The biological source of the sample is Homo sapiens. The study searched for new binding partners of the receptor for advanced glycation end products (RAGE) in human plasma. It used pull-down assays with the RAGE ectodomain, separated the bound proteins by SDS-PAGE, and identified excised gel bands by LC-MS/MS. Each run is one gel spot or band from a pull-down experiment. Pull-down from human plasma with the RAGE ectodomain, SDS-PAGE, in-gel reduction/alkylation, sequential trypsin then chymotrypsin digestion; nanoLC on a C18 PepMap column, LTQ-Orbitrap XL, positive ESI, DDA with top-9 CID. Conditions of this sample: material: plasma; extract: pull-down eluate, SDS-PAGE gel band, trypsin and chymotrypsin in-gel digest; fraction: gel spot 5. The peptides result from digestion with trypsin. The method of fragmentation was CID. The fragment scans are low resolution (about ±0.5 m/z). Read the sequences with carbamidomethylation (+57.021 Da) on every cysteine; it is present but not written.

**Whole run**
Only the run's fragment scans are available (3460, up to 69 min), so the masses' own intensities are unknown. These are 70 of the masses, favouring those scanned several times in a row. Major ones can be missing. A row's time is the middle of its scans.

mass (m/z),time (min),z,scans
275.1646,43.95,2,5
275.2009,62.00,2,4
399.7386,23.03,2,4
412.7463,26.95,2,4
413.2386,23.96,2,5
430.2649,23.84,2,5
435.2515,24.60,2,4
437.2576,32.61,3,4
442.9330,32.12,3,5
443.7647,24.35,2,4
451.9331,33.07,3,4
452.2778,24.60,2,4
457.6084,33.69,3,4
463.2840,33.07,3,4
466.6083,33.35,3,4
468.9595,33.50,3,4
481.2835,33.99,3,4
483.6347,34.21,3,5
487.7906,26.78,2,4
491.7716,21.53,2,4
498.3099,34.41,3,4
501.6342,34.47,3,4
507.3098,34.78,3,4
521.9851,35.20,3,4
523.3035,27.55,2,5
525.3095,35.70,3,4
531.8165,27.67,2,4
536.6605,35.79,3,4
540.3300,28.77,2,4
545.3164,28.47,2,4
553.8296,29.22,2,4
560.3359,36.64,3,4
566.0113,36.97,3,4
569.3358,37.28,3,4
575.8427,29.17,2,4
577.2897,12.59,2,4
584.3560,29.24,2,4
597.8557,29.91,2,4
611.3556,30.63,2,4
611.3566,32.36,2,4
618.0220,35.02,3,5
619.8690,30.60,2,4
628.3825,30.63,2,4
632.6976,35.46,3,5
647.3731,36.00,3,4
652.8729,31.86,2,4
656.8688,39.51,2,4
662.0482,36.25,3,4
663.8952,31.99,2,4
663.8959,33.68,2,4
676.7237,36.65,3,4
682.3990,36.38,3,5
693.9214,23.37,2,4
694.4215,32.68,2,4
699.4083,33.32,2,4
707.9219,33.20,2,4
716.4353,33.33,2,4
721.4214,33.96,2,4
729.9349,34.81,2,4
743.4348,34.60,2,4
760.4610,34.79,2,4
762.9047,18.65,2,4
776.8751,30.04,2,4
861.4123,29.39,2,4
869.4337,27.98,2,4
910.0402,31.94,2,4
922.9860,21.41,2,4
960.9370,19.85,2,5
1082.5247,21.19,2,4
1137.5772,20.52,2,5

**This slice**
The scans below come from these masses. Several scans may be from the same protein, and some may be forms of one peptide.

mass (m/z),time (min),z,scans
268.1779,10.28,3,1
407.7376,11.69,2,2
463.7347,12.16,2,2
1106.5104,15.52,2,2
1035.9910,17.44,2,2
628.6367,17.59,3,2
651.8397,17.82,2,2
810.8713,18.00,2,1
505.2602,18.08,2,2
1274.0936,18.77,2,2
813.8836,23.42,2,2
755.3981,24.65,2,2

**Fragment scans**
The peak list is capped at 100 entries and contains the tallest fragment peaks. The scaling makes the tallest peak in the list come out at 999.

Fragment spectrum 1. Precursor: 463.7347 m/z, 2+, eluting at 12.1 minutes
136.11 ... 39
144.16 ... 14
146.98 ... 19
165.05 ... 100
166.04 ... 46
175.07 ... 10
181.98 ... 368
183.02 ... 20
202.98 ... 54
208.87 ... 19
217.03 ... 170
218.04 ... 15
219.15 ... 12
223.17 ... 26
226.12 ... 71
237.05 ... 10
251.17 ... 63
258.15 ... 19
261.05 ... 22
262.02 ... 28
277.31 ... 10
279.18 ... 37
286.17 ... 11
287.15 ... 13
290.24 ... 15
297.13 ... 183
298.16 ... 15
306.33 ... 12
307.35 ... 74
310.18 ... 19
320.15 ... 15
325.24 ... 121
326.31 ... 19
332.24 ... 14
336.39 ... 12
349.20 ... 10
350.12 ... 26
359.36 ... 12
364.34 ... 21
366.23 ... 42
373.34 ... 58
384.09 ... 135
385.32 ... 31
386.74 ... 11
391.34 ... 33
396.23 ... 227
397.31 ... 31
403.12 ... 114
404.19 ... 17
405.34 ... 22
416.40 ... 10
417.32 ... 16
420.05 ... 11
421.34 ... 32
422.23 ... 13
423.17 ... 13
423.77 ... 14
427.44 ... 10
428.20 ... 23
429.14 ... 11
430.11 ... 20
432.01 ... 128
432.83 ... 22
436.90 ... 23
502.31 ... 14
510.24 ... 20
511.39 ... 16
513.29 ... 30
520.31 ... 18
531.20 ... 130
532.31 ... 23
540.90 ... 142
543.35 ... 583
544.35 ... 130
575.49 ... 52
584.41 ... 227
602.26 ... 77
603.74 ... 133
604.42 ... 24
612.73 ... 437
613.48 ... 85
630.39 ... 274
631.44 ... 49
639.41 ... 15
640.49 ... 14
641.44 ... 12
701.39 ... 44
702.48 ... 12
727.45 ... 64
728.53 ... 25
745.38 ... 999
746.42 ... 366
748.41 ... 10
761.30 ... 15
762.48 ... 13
Fragment matches: 136.11 -> imm Y, 165.05 -> y1-NH3, 181.98 -> y1, 226.12 -> b2, 279.18 -> y2-H2O, 297.13 -> y2, 325.24 -> b3, 384.09 -> y3, 396.23 -> b4, 397.31 -> b4 M+1, 513.29 -> y4-H2O, 531.20 -> y4, 532.31 -> y4 M+1, 543.35 -> b5, 544.35 -> b5 M+1, 602.26 -> y5, 630.39 -> b6, 631.44 -> b6 M+1, 701.39 -> y6, 702.48 -> y6 M+1, 727.45 -> b7-H2O, 728.53 -> b7-H2O M+1, 745.38 -> b7, 746.42 -> b7 M+1
Suggested sequence: KPVAFSDY
Estimated confidence: 99%
Not ruled out: none in contention

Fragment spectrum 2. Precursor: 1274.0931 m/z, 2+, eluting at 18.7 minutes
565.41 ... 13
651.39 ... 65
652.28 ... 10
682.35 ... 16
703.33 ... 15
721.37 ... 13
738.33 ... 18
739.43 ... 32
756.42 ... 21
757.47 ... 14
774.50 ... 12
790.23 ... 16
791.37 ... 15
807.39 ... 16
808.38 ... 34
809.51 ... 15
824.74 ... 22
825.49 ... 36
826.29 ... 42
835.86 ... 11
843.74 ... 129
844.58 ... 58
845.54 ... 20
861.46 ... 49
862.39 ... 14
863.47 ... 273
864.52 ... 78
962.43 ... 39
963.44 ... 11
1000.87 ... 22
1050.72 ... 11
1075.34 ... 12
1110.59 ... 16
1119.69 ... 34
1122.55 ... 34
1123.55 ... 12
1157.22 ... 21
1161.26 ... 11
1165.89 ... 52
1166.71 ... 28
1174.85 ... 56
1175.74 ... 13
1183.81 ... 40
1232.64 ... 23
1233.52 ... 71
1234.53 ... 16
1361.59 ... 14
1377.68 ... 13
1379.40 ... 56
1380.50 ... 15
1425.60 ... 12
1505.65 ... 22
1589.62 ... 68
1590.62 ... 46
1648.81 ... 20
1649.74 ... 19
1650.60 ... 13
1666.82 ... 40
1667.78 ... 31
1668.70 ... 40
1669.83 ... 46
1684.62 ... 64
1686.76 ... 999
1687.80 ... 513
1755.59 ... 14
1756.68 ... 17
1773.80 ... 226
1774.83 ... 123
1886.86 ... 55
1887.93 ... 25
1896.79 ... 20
Fragment matches: 651.39 -> y5, 652.28 -> y5 M+1, 756.42 -> b8-H2O, 843.74 -> y14++, 861.46 -> b9, 862.39 -> b9 M+1, 863.47 -> y7, 864.52 -> y7 M+1, 962.43 -> y8, 963.44 -> y8 M+1, 1000.87 -> y17++, 1122.55 -> y9, 1123.55 -> y9 M+1, 1232.64 -> y10-H2O, 1233.52 -> y10-NH3, 1234.53 -> y10-NH3 M+1, 1379.40 -> y11, 1380.50 -> y11 M+1, 1589.62 -> y13, 1590.62 -> y13 M+1, 1666.82 -> b16-H2O, 1668.70 -> y14-H2O, 1669.83 -> y14-NH3, 1684.62 -> b16, 1686.76 -> y14, 1687.80 -> y14 M+1, 1773.80 -> y15, 1774.83 -> y15 M+1, 1886.86 -> y16, 1887.93 -> y16 M+1
Suggested sequence: SEGSSVNLSPPLEQCVPDRGQQY
Estimated confidence: 99%
Not ruled out: none in contention

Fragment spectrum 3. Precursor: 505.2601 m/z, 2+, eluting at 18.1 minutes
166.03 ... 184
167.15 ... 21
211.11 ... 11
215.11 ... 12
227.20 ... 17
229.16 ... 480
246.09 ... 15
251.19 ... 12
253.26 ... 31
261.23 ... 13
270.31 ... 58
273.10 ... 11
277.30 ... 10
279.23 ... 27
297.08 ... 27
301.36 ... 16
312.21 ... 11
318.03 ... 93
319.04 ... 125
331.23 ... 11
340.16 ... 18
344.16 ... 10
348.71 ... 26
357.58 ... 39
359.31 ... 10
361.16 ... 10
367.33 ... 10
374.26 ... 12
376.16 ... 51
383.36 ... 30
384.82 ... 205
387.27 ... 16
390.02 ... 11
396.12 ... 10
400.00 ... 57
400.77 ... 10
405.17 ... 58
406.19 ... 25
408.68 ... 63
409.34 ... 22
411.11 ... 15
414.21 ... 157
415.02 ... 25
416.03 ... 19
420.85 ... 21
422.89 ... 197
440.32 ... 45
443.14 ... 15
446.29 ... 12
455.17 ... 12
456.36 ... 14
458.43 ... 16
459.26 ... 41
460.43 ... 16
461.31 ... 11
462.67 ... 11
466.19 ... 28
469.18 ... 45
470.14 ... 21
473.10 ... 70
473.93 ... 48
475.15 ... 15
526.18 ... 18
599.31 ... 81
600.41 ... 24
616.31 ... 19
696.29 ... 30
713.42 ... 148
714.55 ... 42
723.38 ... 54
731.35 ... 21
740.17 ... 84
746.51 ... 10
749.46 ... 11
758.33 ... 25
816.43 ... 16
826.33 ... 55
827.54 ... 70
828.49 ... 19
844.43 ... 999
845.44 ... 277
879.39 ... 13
Fragment matches: 166.03 -> y1, 253.26 -> b2-NH3, 270.31 -> b2, 297.08 -> y2, 383.36 -> b3, 422.89 -> b7++, 599.31 -> b5, 600.41 -> b5 M+1, 696.29 -> b6-NH3, 713.42 -> b6, 714.55 -> b6 M+1, 723.38 -> y6-NH3, 740.17 -> y6, 826.33 -> b7-H2O, 844.43 -> b7, 845.44 -> b7 M+1
Suggested sequence: IRITDNMF
Estimated confidence: 99%
Not ruled out: none in contention

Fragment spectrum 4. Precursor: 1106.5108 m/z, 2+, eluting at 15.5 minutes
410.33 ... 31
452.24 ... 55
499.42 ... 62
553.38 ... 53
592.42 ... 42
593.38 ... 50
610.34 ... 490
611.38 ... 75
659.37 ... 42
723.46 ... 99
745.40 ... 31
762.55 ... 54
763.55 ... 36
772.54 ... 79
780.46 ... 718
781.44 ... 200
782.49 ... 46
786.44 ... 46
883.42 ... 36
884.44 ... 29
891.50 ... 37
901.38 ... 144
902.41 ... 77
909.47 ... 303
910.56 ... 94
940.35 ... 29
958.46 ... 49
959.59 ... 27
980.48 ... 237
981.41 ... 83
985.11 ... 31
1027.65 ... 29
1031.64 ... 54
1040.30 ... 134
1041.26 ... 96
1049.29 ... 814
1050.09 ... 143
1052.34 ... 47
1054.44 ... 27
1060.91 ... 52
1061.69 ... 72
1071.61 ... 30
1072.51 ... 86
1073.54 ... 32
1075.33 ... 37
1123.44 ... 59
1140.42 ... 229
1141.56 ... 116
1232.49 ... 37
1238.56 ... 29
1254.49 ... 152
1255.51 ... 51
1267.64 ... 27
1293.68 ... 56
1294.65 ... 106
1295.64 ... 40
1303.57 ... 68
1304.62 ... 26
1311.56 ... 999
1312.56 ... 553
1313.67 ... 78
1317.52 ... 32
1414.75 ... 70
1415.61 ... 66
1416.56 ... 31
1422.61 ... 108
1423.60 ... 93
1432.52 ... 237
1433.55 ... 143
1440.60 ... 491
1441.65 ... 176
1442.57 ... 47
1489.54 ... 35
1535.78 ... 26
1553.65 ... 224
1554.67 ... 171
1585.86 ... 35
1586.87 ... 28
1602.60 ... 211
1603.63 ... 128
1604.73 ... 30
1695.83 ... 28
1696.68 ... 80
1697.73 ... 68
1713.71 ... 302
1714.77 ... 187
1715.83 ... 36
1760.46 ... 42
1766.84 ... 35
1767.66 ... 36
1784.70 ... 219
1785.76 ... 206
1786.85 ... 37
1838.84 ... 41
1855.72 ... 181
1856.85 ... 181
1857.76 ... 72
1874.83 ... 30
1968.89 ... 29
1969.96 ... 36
Fragment matches: 410.33 -> b4-H2O, 452.24 -> y3, 610.34 -> y5, 611.38 -> y5 M+1, 659.37 -> b6, 723.46 -> y6, 780.46 -> y7, 781.44 -> y7 M+1, 883.42 -> b8-H2O, 901.38 -> b8, 902.41 -> b8 M+1, 909.47 -> y8, 910.56 -> y8 M+1, 940.35 -> b9-H2O, 958.46 -> b9, 959.59 -> b9 M+1, 980.48 -> y9, 981.41 -> y9 M+1, 1049.29 -> y19++, 1054.44 -> b10-H2O, 1072.51 -> b10, 1073.54 -> b10 M+1, 1123.44 -> y10-NH3, 1140.42 -> y10, 1141.56 -> y10 M+1, 1232.49 -> b11, 1254.49 -> y11, 1255.51 -> y11 M+1, 1303.57 -> b12, 1304.62 -> b12 M+1, 1311.56 -> y12, 1312.56 -> y12 M+1, 1422.61 -> y13-H2O, 1423.60 -> y13-H2O M+1, 1432.52 -> b13, 1433.55 -> b13 M+1, 1440.60 -> y13, 1441.65 -> y13 M+1, 1489.54 -> b14, 1553.65 -> y14, 1554.67 -> y14 M+1, 1602.60 -> b15, 1603.63 -> b15 M+1, 1696.68 -> y15-NH3, 1697.73 -> y15-NH3 M+1, 1713.71 -> y15, 1714.77 -> y15 M+1, 1784.70 -> y16, 1785.76 -> y16 M+1, 1855.72 -> y17, 1856.85 -> y17 M+1, 1874.83 -> b18, 1968.89 -> y18, 1969.96 -> y18 M+1
Suggested sequence: DKLAACLEGNCAEGLGTNYR
Estimated confidence: 99%
Not ruled out: none in contention

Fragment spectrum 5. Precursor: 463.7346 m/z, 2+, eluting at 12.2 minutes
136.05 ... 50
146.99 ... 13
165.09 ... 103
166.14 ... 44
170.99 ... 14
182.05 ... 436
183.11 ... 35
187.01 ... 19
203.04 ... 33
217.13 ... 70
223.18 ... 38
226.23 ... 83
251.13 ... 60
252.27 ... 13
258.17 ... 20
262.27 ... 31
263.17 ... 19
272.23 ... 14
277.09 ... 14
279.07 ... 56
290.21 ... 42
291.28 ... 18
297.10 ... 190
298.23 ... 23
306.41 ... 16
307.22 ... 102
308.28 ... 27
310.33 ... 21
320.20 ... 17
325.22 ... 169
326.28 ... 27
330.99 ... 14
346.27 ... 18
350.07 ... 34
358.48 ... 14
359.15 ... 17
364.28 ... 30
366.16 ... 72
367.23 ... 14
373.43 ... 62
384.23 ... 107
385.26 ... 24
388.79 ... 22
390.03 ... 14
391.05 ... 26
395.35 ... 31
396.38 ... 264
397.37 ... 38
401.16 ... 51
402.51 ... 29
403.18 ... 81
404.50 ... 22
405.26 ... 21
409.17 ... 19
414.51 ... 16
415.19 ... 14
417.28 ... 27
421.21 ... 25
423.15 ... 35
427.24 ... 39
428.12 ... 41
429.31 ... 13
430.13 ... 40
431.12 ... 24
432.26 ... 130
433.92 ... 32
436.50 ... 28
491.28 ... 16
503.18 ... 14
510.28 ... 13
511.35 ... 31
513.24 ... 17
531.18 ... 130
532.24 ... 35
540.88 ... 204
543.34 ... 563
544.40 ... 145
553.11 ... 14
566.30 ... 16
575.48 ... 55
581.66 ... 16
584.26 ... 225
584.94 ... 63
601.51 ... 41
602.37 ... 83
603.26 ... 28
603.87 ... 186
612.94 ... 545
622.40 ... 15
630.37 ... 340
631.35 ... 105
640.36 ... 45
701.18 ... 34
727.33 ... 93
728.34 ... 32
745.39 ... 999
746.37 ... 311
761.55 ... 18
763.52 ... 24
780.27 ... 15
The same precursor as scan 1 and at about the same time. Recurring here: scan 1's b4, b5, b6, b7, y1, y2, y3 and y4.
Fragment matches: 136.05 -> imm Y, 165.09 -> y1-NH3, 182.05 -> y1, 226.23 -> b2, 279.07 -> y2-H2O, 297.10 -> y2, 307.22 -> b3-H2O, 325.22 -> b3, 366.16 -> y3-H2O, 367.23 -> y3-H2O M+1, 384.23 -> y3, 385.26 -> y3 M+1, 396.38 -> b4, 397.37 -> b4 M+1, 531.18 -> y4, 532.24 -> y4 M+1, 543.34 -> b5, 544.40 -> b5 M+1, 584.26 -> y5-H2O, 602.37 -> y5 or a6, 630.37 -> b6, 631.35 -> b6 M+1, 727.33 -> b7-H2O, 745.39 -> b7, 746.37 -> b7 M+1
Suggested sequence: KPVAFSDY
Estimated confidence: 99%
Not ruled out: none in contention

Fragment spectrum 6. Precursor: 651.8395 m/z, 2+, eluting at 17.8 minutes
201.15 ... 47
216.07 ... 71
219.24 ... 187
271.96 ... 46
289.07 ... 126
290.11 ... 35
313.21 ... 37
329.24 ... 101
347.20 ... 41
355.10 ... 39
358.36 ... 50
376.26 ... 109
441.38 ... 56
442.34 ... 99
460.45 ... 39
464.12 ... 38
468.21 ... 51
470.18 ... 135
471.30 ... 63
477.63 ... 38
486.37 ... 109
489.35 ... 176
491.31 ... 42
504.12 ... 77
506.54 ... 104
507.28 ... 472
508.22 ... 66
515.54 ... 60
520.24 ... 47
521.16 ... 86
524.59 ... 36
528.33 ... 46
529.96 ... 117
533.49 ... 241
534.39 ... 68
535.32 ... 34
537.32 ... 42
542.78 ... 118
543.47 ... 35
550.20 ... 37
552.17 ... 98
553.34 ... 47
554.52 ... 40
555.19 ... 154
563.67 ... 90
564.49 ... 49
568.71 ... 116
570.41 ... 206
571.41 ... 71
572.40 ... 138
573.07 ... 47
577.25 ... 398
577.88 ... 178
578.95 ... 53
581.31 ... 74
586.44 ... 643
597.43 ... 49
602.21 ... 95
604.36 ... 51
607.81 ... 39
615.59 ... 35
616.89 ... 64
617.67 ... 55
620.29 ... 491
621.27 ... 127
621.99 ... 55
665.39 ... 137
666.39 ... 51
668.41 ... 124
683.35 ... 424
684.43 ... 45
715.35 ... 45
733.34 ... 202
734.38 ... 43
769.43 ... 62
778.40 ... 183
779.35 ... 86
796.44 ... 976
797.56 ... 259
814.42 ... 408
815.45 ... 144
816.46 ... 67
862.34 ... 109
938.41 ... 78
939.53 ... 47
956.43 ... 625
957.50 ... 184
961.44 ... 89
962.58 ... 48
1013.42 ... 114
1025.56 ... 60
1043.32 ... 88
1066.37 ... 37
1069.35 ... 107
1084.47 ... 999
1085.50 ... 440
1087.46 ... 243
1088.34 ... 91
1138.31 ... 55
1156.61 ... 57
Fragment matches: 201.15 -> y2-H2O, 216.07 -> b2, 219.24 -> y2, 290.11 -> y3, 313.21 -> b3, 329.24 -> y4-H2O, 347.20 -> y4, 507.28 -> y5, 508.22 -> y5 M+1, 542.78 -> b10++, 552.17 -> b5-H2O, 570.41 -> b5, 571.41 -> b5 M+1, 586.44 -> b11++, 620.29 -> y6, 621.27 -> y6 M+1, 665.39 -> b6-H2O, 683.35 -> b6, 684.43 -> b6 M+1, 715.35 -> y7-H2O, 733.34 -> y7, 734.38 -> y7 M+1, 778.40 -> b7-H2O, 779.35 -> b7-H2O M+1, 796.44 -> b7, 797.56 -> b7 M+1, 862.34 -> y8, 938.41 -> b8-H2O, 956.43 -> b8, 957.50 -> b8 M+1, 1013.42 -> b9, 1084.47 -> b10, 1085.50 -> b10 M+1, 1087.46 -> y10, 1088.34 -> y10 M+1, 1156.61 -> y11-H2O
Suggested sequence: KSPQELLCGASL
Estimated confidence: 99%
Not ruled out: none in contention

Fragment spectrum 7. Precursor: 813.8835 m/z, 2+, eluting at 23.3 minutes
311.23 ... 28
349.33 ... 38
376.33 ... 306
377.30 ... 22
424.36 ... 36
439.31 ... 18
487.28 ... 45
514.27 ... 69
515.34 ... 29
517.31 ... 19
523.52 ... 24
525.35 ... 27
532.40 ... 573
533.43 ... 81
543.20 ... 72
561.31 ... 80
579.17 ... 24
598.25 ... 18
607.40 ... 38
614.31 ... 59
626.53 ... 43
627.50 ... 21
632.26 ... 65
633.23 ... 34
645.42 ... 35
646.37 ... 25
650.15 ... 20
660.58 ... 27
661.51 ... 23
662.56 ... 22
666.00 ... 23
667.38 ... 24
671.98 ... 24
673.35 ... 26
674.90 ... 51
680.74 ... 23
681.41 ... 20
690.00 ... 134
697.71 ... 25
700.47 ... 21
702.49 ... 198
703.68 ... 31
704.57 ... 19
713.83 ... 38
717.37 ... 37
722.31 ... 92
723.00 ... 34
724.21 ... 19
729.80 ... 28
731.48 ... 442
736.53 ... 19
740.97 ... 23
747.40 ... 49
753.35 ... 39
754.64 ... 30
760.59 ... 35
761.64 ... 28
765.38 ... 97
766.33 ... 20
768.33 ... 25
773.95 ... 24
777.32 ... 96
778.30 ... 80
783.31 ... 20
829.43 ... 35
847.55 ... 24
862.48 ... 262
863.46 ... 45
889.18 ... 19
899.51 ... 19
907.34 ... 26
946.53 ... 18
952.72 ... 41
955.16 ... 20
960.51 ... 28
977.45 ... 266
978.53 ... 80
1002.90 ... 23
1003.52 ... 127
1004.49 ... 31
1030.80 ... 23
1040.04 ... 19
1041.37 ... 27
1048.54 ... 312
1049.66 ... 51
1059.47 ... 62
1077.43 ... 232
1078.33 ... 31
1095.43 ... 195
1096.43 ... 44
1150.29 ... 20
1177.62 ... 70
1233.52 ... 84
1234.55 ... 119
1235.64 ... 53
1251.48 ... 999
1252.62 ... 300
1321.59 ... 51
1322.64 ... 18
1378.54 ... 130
Fragment matches: 376.33 -> y3, 377.30 -> y3 M+1, 532.40 -> y4, 533.43 -> y4 M+1, 561.31 -> b6-H2O, 579.17 -> b6, 632.26 -> b7-H2O, 633.23 -> b7-H2O M+1, 645.42 -> y5, 650.15 -> b7, 690.00 -> y13++, 702.49 -> y6, 703.68 -> y6 M+1, 731.48 -> b14++, 747.40 -> b8-H2O, 765.38 -> b8, 766.33 -> b8 M+1, 862.48 -> y7, 863.46 -> y7 M+1, 907.34 -> b9-H2O, 960.51 -> y8-NH3, 977.45 -> y8, 978.53 -> y8 M+1, 1048.54 -> y9, 1049.66 -> y9 M+1, 1077.43 -> b11-H2O, 1078.33 -> b11-H2O M+1, 1095.43 -> b11, 1096.43 -> b11 M+1, 1177.62 -> y10, 1233.52 -> b12-H2O, 1234.55 -> y11 or b12-NH3, 1251.48 -> b12, 1252.62 -> b12 M+1, 1321.59 -> y12, 1322.64 -> y12 M+1, 1378.54 -> y13
Suggested sequence: TFGSGEADCGLRPLF
Estimated confidence: 99%
Not ruled out: none in contention

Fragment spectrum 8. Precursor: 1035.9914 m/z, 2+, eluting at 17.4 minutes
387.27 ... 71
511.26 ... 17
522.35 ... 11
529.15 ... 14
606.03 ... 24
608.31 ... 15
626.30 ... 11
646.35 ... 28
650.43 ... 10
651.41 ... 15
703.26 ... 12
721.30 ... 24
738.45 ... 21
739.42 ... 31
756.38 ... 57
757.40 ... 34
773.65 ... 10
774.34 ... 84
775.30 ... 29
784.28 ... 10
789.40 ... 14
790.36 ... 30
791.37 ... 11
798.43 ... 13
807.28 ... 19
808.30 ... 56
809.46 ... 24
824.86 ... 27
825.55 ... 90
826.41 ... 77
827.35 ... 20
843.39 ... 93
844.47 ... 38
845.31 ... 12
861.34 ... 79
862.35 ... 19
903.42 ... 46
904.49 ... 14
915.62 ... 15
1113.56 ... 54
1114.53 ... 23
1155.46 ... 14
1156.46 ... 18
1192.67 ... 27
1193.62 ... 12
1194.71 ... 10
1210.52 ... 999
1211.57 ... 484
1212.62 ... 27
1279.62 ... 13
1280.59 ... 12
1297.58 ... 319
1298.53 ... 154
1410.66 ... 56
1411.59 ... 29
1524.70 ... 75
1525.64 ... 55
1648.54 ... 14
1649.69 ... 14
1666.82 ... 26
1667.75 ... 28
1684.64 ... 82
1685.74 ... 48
Against scan 2, the neutral mass is about 476.20 Da lighter. Shared peaks include scan 2's b9 and b16. Shifted by that mass: that scan's y7 to 387.27 (y3 here), y9 to 646.35 (y5 here), y11 to 903.42 (y7 here), y13 to 1113.56 (y9 here), y14 to 1210.52 (y10 here).
Fragment matches: 387.27 -> y3, 606.03 -> y10++, 646.35 -> y5, 774.34 -> y6 or b8, 843.39 -> b9-H2O, 861.34 -> b9, 862.35 -> b9 M+1, 903.42 -> y7, 904.49 -> y7 M+1, 1113.56 -> y9, 1114.53 -> y9 M+1, 1192.67 -> y10-H2O, 1210.52 -> y10, 1211.57 -> y10 M+1, 1297.58 -> y11, 1298.53 -> y11 M+1, 1410.66 -> y12, 1411.59 -> y12 M+1, 1524.70 -> y13, 1525.64 -> y13 M+1, 1666.82 -> b16-H2O, 1684.64 -> b16, 1685.74 -> b16 M+1
Suggested sequence: SEGSSVNLSPPLEQCVPDR
Estimated confidence: 99%
Not ruled out: none in contention

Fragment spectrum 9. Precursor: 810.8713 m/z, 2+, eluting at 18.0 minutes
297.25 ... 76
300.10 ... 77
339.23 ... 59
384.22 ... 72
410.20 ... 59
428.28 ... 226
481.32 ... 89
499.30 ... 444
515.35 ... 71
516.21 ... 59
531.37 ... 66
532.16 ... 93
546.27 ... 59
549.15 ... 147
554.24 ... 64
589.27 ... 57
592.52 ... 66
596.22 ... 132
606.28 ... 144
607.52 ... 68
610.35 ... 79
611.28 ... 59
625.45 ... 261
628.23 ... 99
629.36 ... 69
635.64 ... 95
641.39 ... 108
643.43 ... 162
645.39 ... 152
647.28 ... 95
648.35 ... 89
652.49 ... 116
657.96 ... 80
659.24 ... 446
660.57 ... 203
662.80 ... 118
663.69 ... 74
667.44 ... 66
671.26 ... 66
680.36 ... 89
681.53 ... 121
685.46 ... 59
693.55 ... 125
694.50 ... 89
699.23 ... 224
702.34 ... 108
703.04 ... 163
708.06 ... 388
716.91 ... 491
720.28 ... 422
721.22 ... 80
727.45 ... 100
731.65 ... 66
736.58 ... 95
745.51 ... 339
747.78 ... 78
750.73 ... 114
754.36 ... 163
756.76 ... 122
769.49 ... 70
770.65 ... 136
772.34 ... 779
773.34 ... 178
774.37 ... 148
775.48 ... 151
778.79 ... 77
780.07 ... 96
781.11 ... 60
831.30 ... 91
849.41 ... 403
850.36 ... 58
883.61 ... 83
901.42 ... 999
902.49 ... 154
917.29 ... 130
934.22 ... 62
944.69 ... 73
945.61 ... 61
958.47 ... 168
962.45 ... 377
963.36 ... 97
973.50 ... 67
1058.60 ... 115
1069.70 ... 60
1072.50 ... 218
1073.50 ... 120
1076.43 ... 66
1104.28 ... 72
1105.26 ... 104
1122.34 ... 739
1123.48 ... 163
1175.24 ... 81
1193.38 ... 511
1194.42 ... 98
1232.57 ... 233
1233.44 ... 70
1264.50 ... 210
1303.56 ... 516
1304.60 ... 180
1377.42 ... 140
Against scan 4, this peptide measures about 591.28 Da lighter. Shared peaks include scan 4's b6, b8, b9, b10, b11 and b12. Moved by the same mass: scan 4's y10 to 549.15 (y5 here), y12 to 720.28 (y7 here), y13 to 849.41 (y8 here), y14 to 962.45 (y9 here), y15 to 1122.34 (y10 here).
Fragment matches: 300.10 -> y3-H2O, 339.23 -> b3-H2O, 410.20 -> b4-H2O, 428.28 -> b4, 481.32 -> b5-H2O, 499.30 -> b5, 549.15 -> y5, 641.39 -> b6-H2O, 659.24 -> b6, 716.91 -> b13++, 720.28 -> y7, 721.22 -> y7 M+1, 745.51 -> b14++, 754.36 -> b7-H2O, 772.34 -> b7, 773.34 -> b7 M+1, 831.30 -> y8-H2O, 849.41 -> y8, 850.36 -> y8 M+1, 901.42 -> b8, 902.49 -> b8 M+1, 958.47 -> b9, 962.45 -> y9, 963.36 -> y9 M+1, 1072.50 -> b10, 1073.50 -> b10 M+1, 1122.34 -> y10, 1123.48 -> y10 M+1, 1193.38 -> y11, 1194.42 -> y11 M+1, 1232.57 -> b11, 1233.44 -> b11 M+1, 1264.50 -> y12, 1303.56 -> b12, 1304.60 -> b12 M+1
Suggested sequence: DKLAACLEGNCAEGL
Estimated confidence: 99%
Not ruled out: none in contention

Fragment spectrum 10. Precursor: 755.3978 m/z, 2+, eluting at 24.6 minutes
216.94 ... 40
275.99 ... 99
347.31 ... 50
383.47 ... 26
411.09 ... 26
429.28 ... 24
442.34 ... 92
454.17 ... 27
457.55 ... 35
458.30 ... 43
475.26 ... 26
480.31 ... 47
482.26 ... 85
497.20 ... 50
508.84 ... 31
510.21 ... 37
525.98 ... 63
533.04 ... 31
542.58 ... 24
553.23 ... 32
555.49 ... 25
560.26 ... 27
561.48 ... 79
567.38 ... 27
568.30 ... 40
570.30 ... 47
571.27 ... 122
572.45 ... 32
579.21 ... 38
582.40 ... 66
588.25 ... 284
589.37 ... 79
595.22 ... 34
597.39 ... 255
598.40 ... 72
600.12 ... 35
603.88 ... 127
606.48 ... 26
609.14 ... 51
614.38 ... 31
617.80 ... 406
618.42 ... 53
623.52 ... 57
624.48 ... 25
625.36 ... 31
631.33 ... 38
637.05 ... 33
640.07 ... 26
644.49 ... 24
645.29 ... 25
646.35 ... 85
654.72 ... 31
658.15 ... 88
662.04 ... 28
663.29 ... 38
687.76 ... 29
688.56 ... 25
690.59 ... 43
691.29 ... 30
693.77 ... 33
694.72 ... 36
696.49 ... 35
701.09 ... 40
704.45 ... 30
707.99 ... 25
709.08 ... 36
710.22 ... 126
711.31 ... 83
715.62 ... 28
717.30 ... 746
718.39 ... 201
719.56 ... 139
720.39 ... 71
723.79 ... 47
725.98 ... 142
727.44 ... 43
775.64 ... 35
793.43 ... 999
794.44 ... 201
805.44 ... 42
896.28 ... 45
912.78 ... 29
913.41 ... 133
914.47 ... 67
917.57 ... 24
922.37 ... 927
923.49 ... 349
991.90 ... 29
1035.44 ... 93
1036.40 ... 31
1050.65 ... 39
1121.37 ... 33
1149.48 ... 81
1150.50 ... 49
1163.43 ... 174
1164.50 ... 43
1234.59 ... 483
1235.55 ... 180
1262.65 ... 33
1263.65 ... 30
Fragment matches: 275.99 -> y2, 458.30 -> a5, 595.22 -> a6, 617.80 -> b12++, 717.30 -> y6, 718.39 -> y6 M+1, 793.43 -> b8, 794.44 -> b8 M+1, 1163.43 -> b11, 1164.50 -> b11 M+1, 1234.59 -> b12, 1235.55 -> b12 M+1
Suggested sequence: LAVTTHGLPCLAWA
Estimated confidence: 99%
Not ruled out: none in contention

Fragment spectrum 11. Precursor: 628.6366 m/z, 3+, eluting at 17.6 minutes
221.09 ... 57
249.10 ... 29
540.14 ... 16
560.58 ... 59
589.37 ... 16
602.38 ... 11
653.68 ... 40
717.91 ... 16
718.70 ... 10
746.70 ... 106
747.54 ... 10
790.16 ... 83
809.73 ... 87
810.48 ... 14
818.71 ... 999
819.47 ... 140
Fragment matches: 221.09 -> a2, 249.10 -> b2, 560.58 -> y9++, 653.68 -> y11++, 746.70 -> y13++, 790.16 -> y14++, 809.73 -> y15-H2O++ or y15-NH3++, 818.71 -> y15++
Suggested sequence: TFGSGEADCGLRPLFEK
Estimated confidence: 90%
Not ruled out: none in contention

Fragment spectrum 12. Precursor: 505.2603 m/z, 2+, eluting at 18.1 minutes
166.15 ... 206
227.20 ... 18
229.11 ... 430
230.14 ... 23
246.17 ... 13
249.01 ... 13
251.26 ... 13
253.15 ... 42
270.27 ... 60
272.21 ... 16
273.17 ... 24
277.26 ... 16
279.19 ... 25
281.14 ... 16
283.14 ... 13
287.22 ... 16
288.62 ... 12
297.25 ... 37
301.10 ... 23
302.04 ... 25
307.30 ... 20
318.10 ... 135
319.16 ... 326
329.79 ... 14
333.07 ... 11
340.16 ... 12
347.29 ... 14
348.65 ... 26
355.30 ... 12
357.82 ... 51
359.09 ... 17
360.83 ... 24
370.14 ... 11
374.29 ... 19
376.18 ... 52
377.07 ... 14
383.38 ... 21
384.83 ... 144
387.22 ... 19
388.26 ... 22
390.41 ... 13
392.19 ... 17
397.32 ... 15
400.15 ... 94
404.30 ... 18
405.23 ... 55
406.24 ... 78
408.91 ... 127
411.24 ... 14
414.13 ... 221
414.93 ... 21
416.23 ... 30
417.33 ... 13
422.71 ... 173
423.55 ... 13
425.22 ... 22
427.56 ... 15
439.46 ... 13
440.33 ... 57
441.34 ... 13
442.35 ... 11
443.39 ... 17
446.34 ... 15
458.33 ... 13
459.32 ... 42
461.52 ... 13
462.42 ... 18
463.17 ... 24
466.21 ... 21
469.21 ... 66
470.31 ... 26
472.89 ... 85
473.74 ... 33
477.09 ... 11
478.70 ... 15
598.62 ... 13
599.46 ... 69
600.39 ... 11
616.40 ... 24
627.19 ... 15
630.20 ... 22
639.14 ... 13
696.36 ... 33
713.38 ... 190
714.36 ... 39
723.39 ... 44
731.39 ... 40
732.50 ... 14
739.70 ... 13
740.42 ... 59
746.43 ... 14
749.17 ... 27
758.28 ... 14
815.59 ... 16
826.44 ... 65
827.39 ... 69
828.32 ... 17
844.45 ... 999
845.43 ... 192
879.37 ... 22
The same precursor as scan 3 and at about the same time. Shared peaks include that scan's b3, b5, b6, b7, b7++, y1, y2 and y6.
Fragment matches: 166.15 -> y1, 253.15 -> b2-NH3, 270.27 -> b2, 279.19 -> y2-H2O, 297.25 -> y2, 383.38 -> b3, 422.71 -> b7++, 599.46 -> b5, 600.39 -> b5 M+1, 696.36 -> b6-NH3, 713.38 -> b6, 714.36 -> b6 M+1, 723.39 -> y6-NH3, 740.42 -> y6, 826.44 -> b7-H2O, 827.39 -> b7-NH3, 828.32 -> b7-NH3 M+1, 844.45 -> b7, 845.43 -> b7 M+1
Suggested sequence: IRITDNMF
Estimated confidence: 95%
Not ruled out: none in contention

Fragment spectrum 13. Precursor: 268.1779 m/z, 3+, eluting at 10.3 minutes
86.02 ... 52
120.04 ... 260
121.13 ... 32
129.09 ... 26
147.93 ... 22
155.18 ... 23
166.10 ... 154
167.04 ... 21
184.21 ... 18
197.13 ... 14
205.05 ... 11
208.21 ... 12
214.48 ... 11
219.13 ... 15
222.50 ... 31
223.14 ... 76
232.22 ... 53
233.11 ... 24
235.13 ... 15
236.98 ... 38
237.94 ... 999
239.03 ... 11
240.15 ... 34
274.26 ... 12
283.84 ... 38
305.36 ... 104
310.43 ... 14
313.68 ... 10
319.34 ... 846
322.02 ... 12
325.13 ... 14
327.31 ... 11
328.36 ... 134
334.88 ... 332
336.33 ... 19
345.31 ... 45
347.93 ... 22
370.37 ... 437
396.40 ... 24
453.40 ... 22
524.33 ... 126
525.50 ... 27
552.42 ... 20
Fragment matches: 120.04 -> imm F, 166.10 -> y1, 283.84 -> b5++, 319.34 -> b6++, 345.31 -> y6++, 370.37 -> b3
Suggested sequence: LKKPVAF
Estimated confidence: 99%
Not ruled out: none in contention

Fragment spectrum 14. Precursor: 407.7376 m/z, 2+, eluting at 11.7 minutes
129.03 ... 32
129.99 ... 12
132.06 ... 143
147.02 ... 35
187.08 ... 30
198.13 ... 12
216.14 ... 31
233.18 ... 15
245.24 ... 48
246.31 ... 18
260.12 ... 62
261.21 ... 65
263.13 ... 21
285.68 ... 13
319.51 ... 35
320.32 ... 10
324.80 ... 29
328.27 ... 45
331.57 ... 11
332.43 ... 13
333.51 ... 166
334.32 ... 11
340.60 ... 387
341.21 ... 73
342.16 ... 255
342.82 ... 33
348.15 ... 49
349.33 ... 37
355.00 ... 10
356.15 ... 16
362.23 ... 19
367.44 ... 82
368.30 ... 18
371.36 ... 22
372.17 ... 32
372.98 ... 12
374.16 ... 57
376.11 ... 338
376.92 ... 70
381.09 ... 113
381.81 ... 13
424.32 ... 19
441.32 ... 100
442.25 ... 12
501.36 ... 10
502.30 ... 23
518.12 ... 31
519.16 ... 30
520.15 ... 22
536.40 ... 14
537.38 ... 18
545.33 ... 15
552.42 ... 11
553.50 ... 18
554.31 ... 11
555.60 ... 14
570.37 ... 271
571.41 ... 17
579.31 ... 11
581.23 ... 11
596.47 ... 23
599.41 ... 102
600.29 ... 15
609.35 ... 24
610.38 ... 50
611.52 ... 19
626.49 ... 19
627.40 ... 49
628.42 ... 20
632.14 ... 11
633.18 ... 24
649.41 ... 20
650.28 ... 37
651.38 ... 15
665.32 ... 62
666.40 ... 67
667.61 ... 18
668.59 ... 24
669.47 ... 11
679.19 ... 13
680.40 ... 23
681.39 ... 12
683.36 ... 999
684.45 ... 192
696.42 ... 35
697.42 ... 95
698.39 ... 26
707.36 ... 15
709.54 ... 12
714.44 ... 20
Compared with scan 6, the neutral mass is about 488.20 Da lighter. Shared peaks include scan 6's b2, b5 and b6. Moved by the same mass, divided by the ion's charge: scan 6's b11++ to 342.16 (b6++ here), y6 to 132.06 (y1 here), y7 to 245.24 (y2 here), y10 to 599.41 (y5 here).
Fragment matches: 132.06 -> y1, 216.14 -> b2, 245.24 -> y2, 342.16 -> b6++, 441.32 -> b4, 442.25 -> b4 M+1, 502.30 -> y4, 570.37 -> b5, 571.41 -> b5 M+1, 599.41 -> y5, 600.29 -> y5 M+1, 665.32 -> b6-H2O, 666.40 -> b6-NH3, 683.36 -> b6, 684.45 -> b6 M+1
Suggested sequence: KSPQELL
Estimated confidence: 99%
Not ruled out: none in contention

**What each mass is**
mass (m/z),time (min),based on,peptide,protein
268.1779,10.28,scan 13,LKKPVAF,F2
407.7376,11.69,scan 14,KSPQELL,F2
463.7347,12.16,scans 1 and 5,KPVAFSDY,F2
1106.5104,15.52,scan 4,DKLAACLEGNCAEGLGTNYR,F2
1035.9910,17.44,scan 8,SEGSSVNLSPPLEQCVPDR,F2
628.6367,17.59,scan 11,TFGSGEADCGLRPLFEK,F2
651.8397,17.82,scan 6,KSPQELLCGASL,F2
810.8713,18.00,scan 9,DKLAACLEGNCAEGL,F2
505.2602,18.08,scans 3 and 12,IRITDNMF,F2
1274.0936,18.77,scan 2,SEGSSVNLSPPLEQCVPDRGQQY,F2
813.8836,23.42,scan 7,TFGSGEADCGLRPLF,F2
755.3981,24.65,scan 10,LAVTTHGLPCLAWA,F2

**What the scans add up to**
- Scans 1, 2, 3, 4, 5, 6, 7, 8, 9, 10, 11, 12, 13 and 14: 12 peptides of Prothrombin (F2, P00734). These scans cover residues 98-117, 199-221, 225-238, 328-344, 384-395, 468-477 and 542-549 of its 622 residues.